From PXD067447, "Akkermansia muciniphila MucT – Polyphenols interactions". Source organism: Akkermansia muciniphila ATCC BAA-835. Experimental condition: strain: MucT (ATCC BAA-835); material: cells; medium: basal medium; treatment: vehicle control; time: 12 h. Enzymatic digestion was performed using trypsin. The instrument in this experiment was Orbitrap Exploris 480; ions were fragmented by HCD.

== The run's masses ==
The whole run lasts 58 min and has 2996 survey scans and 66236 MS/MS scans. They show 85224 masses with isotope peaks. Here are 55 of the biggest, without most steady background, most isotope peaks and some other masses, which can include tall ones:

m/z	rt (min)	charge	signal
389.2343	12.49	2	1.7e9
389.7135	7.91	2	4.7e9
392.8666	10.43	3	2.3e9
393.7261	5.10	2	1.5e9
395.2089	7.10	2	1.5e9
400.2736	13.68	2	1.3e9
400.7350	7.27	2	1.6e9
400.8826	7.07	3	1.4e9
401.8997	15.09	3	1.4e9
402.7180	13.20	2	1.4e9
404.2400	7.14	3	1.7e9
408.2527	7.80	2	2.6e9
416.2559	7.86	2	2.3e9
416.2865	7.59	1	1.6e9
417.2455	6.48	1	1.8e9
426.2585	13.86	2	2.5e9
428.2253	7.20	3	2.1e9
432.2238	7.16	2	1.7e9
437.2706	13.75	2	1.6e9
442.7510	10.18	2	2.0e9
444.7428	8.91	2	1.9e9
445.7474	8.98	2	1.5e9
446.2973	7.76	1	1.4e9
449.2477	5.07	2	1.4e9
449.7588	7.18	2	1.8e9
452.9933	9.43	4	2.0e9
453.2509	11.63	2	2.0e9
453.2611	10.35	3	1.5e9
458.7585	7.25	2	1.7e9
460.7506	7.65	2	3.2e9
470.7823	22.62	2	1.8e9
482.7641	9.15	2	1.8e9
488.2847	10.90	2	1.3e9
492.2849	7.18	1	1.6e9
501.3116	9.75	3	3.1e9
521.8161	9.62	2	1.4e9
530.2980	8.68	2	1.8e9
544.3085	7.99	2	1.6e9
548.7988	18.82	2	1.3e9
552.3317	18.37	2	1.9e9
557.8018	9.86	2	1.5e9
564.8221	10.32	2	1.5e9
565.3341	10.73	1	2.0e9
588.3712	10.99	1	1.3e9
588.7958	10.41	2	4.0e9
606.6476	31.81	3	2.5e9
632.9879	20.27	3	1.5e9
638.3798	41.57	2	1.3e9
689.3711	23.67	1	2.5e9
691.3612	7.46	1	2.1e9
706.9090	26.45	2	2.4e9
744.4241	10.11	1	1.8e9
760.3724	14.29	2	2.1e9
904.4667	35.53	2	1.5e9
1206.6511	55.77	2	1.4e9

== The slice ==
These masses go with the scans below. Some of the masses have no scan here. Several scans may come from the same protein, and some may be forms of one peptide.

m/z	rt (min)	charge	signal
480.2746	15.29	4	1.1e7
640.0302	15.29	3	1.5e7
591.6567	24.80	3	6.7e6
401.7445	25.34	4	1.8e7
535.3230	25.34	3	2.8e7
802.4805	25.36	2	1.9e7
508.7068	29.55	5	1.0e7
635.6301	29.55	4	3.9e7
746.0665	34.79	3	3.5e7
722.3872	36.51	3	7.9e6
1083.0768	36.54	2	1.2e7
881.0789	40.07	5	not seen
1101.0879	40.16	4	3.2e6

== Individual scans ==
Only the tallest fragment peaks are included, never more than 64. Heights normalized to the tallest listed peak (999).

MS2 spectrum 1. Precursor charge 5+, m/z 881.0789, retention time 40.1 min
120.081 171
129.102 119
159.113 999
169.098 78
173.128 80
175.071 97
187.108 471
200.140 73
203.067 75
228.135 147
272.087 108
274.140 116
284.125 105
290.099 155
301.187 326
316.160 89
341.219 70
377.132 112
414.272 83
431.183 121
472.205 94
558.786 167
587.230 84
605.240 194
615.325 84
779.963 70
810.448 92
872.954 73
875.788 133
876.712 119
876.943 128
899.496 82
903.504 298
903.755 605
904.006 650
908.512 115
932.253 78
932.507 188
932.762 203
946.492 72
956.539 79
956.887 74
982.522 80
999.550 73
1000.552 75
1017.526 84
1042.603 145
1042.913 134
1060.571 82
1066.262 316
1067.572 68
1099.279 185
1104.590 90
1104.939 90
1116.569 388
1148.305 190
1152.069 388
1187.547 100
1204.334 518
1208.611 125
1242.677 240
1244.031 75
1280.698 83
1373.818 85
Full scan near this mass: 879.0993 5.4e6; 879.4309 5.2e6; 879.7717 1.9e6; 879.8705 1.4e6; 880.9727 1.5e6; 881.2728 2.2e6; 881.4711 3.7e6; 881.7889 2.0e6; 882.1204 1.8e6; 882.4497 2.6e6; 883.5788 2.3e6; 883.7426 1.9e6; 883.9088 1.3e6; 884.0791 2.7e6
Annotation: y3 +PGK 301.187, y4 +L 414.272, y12 1373.818, y14^2 +GK 779.963, y16^2 +QE 908.512, y28^3 1066.262, y29^3 +V 1099.279, y30^3 +F 1148.305, y32^3 +PA 1204.334, y33^3 +D 1242.677, b2 +SV 187.108, b3 +S 274.140, y1-H2O 129.102, b2-H2O 169.098, b12-H2O 1187.547, a2 159.113, internal SSD-H2O 272.087, internal DPA 284.125, internal SSD 290.099, internal SSDS 377.132, imm. F 120.081
Peptide matches:
- SVSSDSLDPAFVAEEQEIAKQQLIQEGKPEHLLEKILPGK [probable, 90%]

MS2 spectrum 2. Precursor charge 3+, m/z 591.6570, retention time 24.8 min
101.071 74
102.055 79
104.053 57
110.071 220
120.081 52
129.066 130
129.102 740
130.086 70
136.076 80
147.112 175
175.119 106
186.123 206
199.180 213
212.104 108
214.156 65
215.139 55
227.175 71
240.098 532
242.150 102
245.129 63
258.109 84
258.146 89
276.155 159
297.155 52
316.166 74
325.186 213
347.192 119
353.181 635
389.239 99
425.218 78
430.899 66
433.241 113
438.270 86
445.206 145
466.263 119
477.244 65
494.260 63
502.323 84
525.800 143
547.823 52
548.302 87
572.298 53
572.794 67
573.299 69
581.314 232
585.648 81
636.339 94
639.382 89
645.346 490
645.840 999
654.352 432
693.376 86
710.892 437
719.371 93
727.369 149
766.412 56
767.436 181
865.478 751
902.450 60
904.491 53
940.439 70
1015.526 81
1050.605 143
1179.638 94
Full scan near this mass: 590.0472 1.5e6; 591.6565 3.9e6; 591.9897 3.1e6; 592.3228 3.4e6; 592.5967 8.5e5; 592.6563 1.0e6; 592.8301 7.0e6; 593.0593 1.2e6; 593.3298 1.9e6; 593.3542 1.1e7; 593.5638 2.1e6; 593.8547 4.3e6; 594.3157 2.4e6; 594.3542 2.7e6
Annotation: y1 +K 147.112, y2 +E 276.155, y3 +L 389.239, y4 +L 502.323, y5 +H 639.382, y7 +PE 865.478, y7^2 433.241, y9^2 +GK 525.800, y10 +E 1179.638, y11^2 +Q 654.352, y12^2 +I 710.892, y13^2 +L 767.436, b2 +[Gln->pyro-Glu]-QQ 240.098, b3 +L 353.181, b4 +I 466.263, y1-H2O 129.102, y1-NH3 130.086, y2-H2O 258.146, y10-H2O^2 581.314, y11-H2O^2 645.346, y11-NH3^2 645.840, a2 212.104, a3 325.186, a4 438.270, prec-H2O^3 585.648, internal GK 186.123, internal LI-CO 199.180, internal QL-CO 214.156, internal LI 227.175, internal QL 242.150, internal QE 258.109, internal PEHL 477.244, internal PEHLLE 719.371, imm. Q 101.071, imm. E 102.055, imm. H 110.071
Peptide matches:
- [Gln->pyro-Glu]-QQLIQEGKPEHLLEK [secure, 99%]

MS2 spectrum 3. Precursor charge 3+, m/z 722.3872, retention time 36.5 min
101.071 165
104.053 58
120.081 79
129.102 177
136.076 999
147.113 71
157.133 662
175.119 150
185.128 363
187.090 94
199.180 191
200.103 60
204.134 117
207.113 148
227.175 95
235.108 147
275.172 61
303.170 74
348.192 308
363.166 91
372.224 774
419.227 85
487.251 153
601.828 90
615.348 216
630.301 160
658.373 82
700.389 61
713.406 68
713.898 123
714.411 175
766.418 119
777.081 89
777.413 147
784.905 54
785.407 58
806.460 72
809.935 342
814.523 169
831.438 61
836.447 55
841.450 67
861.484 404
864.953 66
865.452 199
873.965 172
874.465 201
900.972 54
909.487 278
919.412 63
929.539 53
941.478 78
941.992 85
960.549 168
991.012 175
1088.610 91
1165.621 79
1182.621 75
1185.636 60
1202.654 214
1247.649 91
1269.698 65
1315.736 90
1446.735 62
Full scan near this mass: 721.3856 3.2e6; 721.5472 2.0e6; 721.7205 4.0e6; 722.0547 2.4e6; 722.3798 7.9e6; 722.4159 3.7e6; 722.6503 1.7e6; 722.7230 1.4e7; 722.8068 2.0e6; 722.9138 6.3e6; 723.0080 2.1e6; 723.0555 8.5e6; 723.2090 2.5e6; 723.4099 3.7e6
Annotation: y1 +K 147.113, y2 +G 204.134, y3 +A 275.172, y4 +P 372.224, y5 +D 487.251, y6 +K 615.348, y7 +V 714.411, y8 +F 861.484, y9 +V 960.549, y10 +Q 1088.610, y11 +N 1202.654, y11^2 601.828, y12 +L 1315.736, y12^2 658.373, y14^2 +CL 766.418, y15^2 +S 809.935, y16^2 +Q 873.965, y17^2 +A 909.487, y18^2 +Y 991.012, b2 +AL 185.128, b3 +Y 348.192, b4 +A 419.227, y1-H2O 129.102, y11-NH3 1185.636, y16-H2O^2 864.953, y16-NH3^2 865.452, y17-NH3^2 900.972, b15-NH3^2 831.438, a2 157.133, internal LL-CO 199.180, internal AQ 200.103, internal YA-CO 207.113, internal LL 227.175, internal YA 235.108, internal YAQ 363.166, imm. Q 101.071, imm. F 120.081, imm. Y 136.076, y16^2+i 874.465
Peptide matches:
- ALYAQSCLLNQVFVKDPAGK [secure, 99%]

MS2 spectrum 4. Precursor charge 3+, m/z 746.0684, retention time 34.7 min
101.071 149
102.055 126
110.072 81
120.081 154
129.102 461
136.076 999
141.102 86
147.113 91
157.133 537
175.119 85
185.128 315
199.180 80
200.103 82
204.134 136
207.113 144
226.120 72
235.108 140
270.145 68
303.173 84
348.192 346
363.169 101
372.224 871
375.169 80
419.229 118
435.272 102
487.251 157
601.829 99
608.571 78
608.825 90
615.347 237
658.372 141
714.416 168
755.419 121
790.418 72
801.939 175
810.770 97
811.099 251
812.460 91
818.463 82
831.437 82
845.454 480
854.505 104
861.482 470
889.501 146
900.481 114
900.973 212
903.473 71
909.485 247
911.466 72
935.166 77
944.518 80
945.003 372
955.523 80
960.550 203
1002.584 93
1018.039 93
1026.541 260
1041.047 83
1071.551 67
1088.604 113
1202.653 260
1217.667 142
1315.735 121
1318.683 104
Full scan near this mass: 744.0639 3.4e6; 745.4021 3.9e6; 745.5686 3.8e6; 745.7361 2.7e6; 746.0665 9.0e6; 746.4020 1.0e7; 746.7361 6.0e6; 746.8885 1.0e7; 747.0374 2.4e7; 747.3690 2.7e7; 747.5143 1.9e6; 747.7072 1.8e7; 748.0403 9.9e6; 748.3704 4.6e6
Relative to scan 3, the neutral mass is about 71.04 Da heavier. Shared peaks include scan 3's y7, y8, y9, y10, y11, y11^2, y12 and y12^2. Shifted by that mass, divided by the ion's charge: scan 3's y14^2 to 801.939, y15^2 to 845.454, y16^2 to 909.485, y17^2 to 945.003, y18^2 to 1026.541.
Annotation: y1 +K 147.113, y2 +G 204.134, y4 +PA 372.224, y5 +D 487.251, y6 +K 615.347, y7 +V 714.416, y8 +F 861.482, y9 +V 960.550, y10 +Q 1088.604, y11 +N 1202.653, y11^2 601.829, y12 +L 1315.735, y12^2 658.372, y14^2 +C[Propionamide]L 801.939, y15^2 +S 845.454, y16^2 +Q 909.485, y17^2 +A 945.003, y18^2 +Y 1026.541, b2 +AL 185.128, b3 +Y 348.192, b4 +A 419.229, y1-H2O 129.102, y16-H2O^2 900.481, y16-NH3^2 900.973, a2 157.133, internal AQ 200.103, internal YA-CO 207.113, internal PAG 226.120, internal YA 235.108, internal YAQ 363.169, internal SC[Propionamide]L 375.169, imm. Q 101.071, imm. F 120.081, imm. Y 136.076
Peptide matches:
- ALYAQSC[Propionamide]LLNQVFVKDPAGK [favoured, 75%]

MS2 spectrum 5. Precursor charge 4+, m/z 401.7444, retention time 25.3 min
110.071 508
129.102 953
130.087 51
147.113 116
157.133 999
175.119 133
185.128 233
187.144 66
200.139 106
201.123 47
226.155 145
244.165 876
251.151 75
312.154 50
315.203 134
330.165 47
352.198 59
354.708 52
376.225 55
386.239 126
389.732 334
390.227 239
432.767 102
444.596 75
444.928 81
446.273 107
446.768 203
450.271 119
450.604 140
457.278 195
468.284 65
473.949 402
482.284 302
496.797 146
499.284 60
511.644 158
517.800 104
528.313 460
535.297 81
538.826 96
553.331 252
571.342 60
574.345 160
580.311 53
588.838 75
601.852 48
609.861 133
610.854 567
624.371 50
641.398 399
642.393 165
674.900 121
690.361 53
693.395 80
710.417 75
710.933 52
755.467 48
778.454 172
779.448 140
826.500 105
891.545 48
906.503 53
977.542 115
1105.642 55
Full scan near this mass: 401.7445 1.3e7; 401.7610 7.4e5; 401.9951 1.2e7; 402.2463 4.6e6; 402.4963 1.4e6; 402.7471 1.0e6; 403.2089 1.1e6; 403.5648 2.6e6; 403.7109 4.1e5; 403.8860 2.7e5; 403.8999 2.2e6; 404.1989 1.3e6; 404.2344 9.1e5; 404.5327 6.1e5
Annotation: y1 +K 147.113, y2 +P 244.165, y3 +A 315.203, y4 +A 386.239, y5 +A 457.278, y6 +A 528.313, y7 +I 641.398, y8 +H 778.454, y8^2 389.732, y9 +L 891.545, y9^2 446.273, y10^2 +T 496.797, y11^2 +L 553.331, y12^2 +D 610.854, y13^2 +K 674.900, y13^3 450.271, y14^2 +A 710.417, y14^3 473.949, y15^3 +L 511.644, b2 +AL 185.128, b5 +AKD 499.284, b8 +LTL 826.500, b9^2 +H 482.284, b10^2 +I 538.826, b11^2 +A 574.345, b12^2 +A 609.861, y1-H2O 129.102, y1-NH3 130.087, y2-H2O 226.155, y7-NH3 624.371, y12-H2O^2 601.852, a2 157.133, internal AK 200.139, internal LH 251.151, internal DLT-H2O 312.154, internal DLT 330.165, internal TLH 352.198, imm. H 110.071, y13^3+i 450.604
Peptide matches:
- ALAKDLTLHIAAAAPK [secure, 99%]

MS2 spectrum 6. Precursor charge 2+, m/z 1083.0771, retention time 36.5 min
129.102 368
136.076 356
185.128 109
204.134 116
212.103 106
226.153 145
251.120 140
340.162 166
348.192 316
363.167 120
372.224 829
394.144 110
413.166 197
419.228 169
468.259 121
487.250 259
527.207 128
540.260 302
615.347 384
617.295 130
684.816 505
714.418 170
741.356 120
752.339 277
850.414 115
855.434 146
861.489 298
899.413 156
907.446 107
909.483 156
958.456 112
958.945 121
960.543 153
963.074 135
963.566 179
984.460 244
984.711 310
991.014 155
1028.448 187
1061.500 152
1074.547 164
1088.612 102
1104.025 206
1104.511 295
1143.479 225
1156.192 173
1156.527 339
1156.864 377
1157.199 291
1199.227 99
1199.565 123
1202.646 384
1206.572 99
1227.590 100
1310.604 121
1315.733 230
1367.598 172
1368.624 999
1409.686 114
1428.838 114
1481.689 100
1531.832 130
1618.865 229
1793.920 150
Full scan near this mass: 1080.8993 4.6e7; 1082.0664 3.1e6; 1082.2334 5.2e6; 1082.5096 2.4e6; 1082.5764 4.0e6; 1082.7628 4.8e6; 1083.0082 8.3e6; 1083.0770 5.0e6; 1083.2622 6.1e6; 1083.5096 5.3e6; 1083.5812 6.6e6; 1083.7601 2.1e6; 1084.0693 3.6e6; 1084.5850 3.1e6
Same neutral mass as scan 3, in a different charge state and at about the same time. The peaks in common include that scan's y7, y8, y9, y10, y11, y12, y17^2 and y18^2.
Annotation: y2 +GK 204.134, y4 +PA 372.224, y5 +D 487.250, y6 +K 615.347, y7 +V 714.418, y8 +F 861.489, y9 +V 960.543, y10 +Q 1088.612, y11 +N 1202.646, y12 +L 1315.733, y13 +L 1428.838, y14 +C 1531.832, y15 +S 1618.865, y17^2 +AQ 909.483, y18^2 +Y 991.014, b2 +AL 185.128, b3 +Y 348.192, b4 +A 419.228, b8 850.414, b16 1793.920, y1-H2O 129.102, b6-NH3 617.295, internal YAQ 363.167, imm. Y 136.076
Peptide matches:
- ALYAQSCLLNQVFVKDPAGK [secure, 99%]

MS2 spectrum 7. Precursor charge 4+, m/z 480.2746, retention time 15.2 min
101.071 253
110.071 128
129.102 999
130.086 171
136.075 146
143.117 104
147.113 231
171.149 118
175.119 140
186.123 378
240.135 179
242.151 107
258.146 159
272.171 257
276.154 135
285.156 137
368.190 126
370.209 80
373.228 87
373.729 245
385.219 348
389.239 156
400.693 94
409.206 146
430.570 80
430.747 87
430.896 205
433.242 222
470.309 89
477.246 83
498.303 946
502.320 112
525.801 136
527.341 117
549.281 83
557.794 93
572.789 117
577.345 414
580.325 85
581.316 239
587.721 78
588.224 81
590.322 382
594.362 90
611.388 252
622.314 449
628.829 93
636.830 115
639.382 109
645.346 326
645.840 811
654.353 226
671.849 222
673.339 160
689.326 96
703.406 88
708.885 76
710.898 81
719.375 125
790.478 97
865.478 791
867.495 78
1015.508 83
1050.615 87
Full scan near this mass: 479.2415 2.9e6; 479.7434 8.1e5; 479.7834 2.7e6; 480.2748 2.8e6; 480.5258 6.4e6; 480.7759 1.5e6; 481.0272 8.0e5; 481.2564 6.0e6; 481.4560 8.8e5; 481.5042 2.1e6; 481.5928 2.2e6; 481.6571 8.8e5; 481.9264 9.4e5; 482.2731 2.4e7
Relative to scan 2, the neutral mass is about 145.12 Da heavier. Shared peaks include that scan's y3, y4, y5, y7, y7^2, y9^2, y11^2 and y12^2. Shifted by that mass: scan 2's b2 to 385.219 (b3 here), b3 to 498.303 (b4 here), b4 to 611.388 (b5 here).
Annotation: y1 +K 147.113, y2 +E 276.154, y3 +L 389.239, y4 +L 502.320, y5 +H 639.382, y7 +PE 865.478, y7^2 433.242, y9^2 +GK 525.801, y10^2 +E 590.322, y11^2 +Q 654.353, y12^2 +I 710.898, b3 +KQQ 385.219, b4 +L 498.303, b5 +I 611.388, b12^2 708.885, y1-H2O 129.102, y1-NH3 130.086, y2-H2O 258.146, y10-H2O^2 581.316, y11-H2O^2 645.346, y11-NH3^2 645.840, b2-NH3 240.135, b3-NH3 368.190, b5-NH3 594.362, a4 470.309, internal GK 186.123, internal QL 242.151, internal QQL 370.209, internal PEHL 477.246, internal PEHLLE 719.375, imm. Q 101.071, imm. H 110.071
Peptide matches:
- KQQLIQEGKPEHLLEK [secure, 99%]

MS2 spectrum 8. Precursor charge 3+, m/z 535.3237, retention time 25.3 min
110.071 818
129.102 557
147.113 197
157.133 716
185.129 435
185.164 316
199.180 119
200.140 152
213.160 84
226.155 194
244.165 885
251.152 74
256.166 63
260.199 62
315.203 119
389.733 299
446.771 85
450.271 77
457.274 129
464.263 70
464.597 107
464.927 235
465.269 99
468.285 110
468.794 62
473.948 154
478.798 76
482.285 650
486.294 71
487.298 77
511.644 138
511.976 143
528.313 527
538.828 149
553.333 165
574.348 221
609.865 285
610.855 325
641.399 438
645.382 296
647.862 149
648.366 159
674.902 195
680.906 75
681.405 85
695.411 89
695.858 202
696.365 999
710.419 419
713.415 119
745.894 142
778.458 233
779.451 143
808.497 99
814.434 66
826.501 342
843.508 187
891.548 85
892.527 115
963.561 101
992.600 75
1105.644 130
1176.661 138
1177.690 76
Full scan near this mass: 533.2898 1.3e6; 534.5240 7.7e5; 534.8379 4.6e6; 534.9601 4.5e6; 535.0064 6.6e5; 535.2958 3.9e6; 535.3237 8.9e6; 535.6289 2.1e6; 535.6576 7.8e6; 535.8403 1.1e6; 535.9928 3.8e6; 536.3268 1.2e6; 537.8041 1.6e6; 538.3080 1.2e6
Same neutral mass as scan 5, in a different charge state and at about the same time. Recurring here: that scan's y9, y11^2, y12^2, y13^2, y13^3, y14^2, y14^3 and y15^3.
Annotation: y1 +K 147.113, y2 +P 244.165, y3 +A 315.203, y5 +AA 457.274, y6 +A 528.313, y7 +I 641.399, y8 +H 778.458, y8^2 389.733, y9 +L 891.548, y10 +T 992.600, y11^2 +L 553.333, y12^2 +D 610.855, y13^2 +K 674.902, y13^3 450.271, y14^2 +A 710.419, y14^3 473.948, y15^3 +L 511.644, b2 +AL 185.129, b3 +A 256.166, b7 713.415, b8 +L 826.501, b9 +H 963.561, b9^2 482.285, b10^2 +I 538.828, b11^2 +A 574.348, b12^2 +A 609.865, b13^2 +A 645.382, b14^2 +A 680.906, y1-H2O 129.102, y2-H2O 226.155, b7-H2O 695.411, b8-H2O 808.497, a2 157.133, internal AK 200.140, internal LH 251.152, imm. H 110.071, y15^3+i 511.976, b14^2+i 681.405
Peptide matches:
- ALAKDLTLHIAAAAPK [secure, 99%]

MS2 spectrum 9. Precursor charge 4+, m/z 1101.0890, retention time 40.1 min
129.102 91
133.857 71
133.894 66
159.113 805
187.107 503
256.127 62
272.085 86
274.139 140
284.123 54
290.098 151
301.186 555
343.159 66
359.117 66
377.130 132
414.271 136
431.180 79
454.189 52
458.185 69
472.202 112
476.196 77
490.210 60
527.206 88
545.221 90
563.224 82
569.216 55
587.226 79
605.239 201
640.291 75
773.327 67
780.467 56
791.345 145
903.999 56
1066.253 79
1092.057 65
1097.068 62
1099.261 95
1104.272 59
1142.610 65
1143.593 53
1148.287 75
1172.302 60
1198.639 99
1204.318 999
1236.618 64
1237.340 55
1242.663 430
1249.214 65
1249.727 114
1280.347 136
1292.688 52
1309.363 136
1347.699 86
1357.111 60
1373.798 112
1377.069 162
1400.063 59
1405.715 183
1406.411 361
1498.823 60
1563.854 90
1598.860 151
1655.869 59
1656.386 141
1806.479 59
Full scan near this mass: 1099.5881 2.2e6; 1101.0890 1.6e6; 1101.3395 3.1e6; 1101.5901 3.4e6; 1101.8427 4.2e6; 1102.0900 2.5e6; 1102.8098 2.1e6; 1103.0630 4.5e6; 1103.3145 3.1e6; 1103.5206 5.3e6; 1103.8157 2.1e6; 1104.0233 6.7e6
The same neutral mass as scan 1, at another charge and at about the same time. The peaks in common include scan 1's y3, y4, y12, y28^3, y29^3, y30^3, y32^3 and y33^3.
Annotation: y3 +PGK 301.186, y4 +L 414.271, y12 1373.798, y22^2 1249.214, y26^2 1498.823, y28^2 +AE 1598.860, y28^3 1066.253, y29^3 +V 1099.261, y30^3 +F 1148.287, y32^3 +PA 1204.318, y33^3 +D 1242.663, y34^3 +L 1280.347, y35^3 +S 1309.363, y36^3 +D 1347.699, y38^3 +SS 1405.715, b2 +SV 187.107, b3 +S 274.139, b5 +SD 476.196, b6 +S 563.224, b8 +LD 791.345, b38^3 1400.063, y1-H2O 129.102, b3-H2O 256.127, b4-H2O 343.159, b5-H2O 458.185, b6-H2O 545.221, b8-H2O 773.327, a2 159.113, internal DPA 284.123
Peptide matches:
- SVSSDSLDPAFVAEEQEIAKQQLIQEGKPEHLLEKILPGK [probable, 90%]

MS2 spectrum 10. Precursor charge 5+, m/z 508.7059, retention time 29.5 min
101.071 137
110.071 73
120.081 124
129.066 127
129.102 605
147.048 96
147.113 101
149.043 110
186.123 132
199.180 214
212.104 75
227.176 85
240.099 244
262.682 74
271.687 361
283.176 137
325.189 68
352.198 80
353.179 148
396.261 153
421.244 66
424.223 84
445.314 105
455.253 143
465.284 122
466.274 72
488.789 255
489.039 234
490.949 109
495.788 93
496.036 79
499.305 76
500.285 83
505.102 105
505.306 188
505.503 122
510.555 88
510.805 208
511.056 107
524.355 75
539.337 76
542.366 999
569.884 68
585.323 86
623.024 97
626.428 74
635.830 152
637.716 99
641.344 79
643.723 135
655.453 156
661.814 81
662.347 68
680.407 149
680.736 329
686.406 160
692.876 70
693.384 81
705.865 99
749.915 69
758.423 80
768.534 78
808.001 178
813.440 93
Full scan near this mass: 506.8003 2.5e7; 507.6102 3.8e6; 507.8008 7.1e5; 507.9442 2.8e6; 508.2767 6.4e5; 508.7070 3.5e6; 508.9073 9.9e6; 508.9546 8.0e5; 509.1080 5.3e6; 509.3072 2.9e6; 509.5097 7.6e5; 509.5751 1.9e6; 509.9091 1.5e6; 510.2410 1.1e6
Annotation: y1 +K 147.113, y4 +GKL 445.314, y5 +P 542.366, y5^2 271.687, y6 +L 655.453, y7 +I 768.534, y10^2 +LEK 569.884, y11^2 +L 626.428, y14^2 +PEH 808.001, y17^3 +EGK 643.723, y18^3 +Q 686.406, y1-H2O 129.102, b2-NH3 240.099, b3-H2O 352.198, b3-NH3 353.179, b4-H2O 465.284, b11-H2O^2 635.830, b14-H2O^2 813.440, a1 101.071, prec-H2O^5 505.102, prec-NH3^5 505.306, internal GK 186.123, internal LI-CO 199.180, internal LI 227.176, internal GKP 283.176, internal LPGK 396.261, imm. H 110.071, prec-NH3^5+i 505.503
Peptide matches:
- QQLIQEGKPEHLLEKILPGKLK [probable, 90%]

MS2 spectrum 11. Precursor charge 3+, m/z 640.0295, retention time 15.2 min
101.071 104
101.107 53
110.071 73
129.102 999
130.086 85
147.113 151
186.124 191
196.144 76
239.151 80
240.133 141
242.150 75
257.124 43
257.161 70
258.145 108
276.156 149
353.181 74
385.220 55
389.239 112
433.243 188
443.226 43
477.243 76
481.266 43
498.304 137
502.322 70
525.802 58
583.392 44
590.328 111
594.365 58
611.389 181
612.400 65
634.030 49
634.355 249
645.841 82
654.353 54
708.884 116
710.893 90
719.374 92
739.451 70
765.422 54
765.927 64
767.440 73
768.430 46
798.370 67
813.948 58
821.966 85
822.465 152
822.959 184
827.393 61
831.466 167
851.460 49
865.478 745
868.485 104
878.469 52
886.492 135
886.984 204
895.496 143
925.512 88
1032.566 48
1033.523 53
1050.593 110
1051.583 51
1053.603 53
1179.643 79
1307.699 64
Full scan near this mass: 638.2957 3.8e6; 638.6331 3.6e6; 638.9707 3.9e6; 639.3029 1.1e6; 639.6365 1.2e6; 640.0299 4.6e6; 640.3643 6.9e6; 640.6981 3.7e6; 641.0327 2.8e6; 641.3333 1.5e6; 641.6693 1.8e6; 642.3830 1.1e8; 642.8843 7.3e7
Same neutral mass as scan 7, in a different charge state and at about the same time. Recurring here: that scan's y3, y4, y7, y7^2, y9^2, y10^2, y11^2 and y12^2.
Annotation: y1 +K 147.113, y2 +E 276.156, y3 +L 389.239, y4 +L 502.322, y6 +EH 768.430, y7 +P 865.478, y7^2 433.243, y9 +GK 1050.593, y9^2 525.802, y10 +E 1179.643, y10^2 590.328, y11 +Q 1307.699, y11^2 654.353, y12^2 +I 710.893, y13^2 +L 767.440, y14^2 +Q 831.466, y15^2 +Q 895.496, b2 +KQ 257.161, b3 +Q 385.220, b4 +L 498.304, b5 +I 611.389, b6 +Q 739.451, b7 +E 868.485, b8 +G 925.512, b9 +K 1053.603, b12^2 +PEH 708.884, b13^2 +L 765.422, b14^2 +L 821.966, b15^2 +E 886.492, y1-H2O 129.102, y1-NH3 130.086, y2-H2O 258.145, y11-NH3^2 645.841, y14-H2O^2 822.465, y14-NH3^2 822.959, y15-NH3^2 886.984, b2-H2O 239.151, b2-NH3 240.133, b5-NH3 594.365, b7-NH3 851.460, a1 101.107, a5 583.392, prec-H2O^3 634.030, prec-NH3^3 634.355, internal GK 186.124, internal QL 242.150, internal QQ 257.124, internal QEGK 443.226, internal PEHL 477.243, internal PEHLLE 719.374, imm. Q 101.071, imm. H 110.071, b13^2+i 765.927
Peptide matches:
- KQQLIQEGKPEHLLEK [secure, 99%]

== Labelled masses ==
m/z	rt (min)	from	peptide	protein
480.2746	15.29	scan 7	KQQLIQEGKPEHLLEK	tsf
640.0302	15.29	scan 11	KQQLIQEGKPEHLLEK	tsf
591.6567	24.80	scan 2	[Gln->pyro-Glu]-QQLIQEGKPEHLLEK	tsf
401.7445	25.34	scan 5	ALAKDLTLHIAAAAPK	tsf
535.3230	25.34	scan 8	ALAKDLTLHIAAAAPK	tsf
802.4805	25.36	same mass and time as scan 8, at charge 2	ALAKDLTLHIAAAAPK	tsf
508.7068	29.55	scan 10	QQLIQEGKPEHLLEKILPGKLK	tsf
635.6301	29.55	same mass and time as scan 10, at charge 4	QQLIQEGKPEHLLEKILPGKLK	tsf
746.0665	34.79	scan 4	ALYAQSC[Propionamide]LLNQVFVKDPAGK (uncertain)	tsf, if the peptide is right
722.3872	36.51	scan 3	ALYAQSCLLNQVFVKDPAGK	tsf
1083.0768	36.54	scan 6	ALYAQSCLLNQVFVKDPAGK	tsf
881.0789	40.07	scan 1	SVSSDSLDPAFVAEEQEIAKQQLIQEGKPEHLLEKILPGK	tsf
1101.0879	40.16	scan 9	SVSSDSLDPAFVAEEQEIAKQQLIQEGKPEHLLEKILPGK	tsf

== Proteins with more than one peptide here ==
- Scans 1, 2, 3, 5, 6, 7, 8, 9, 10 and 11: 6 peptides of Elongation factor Ts (tsf, B2UPX5). These scans cover residues 185-262 of its 292 residues. Scan 4 may belong here too.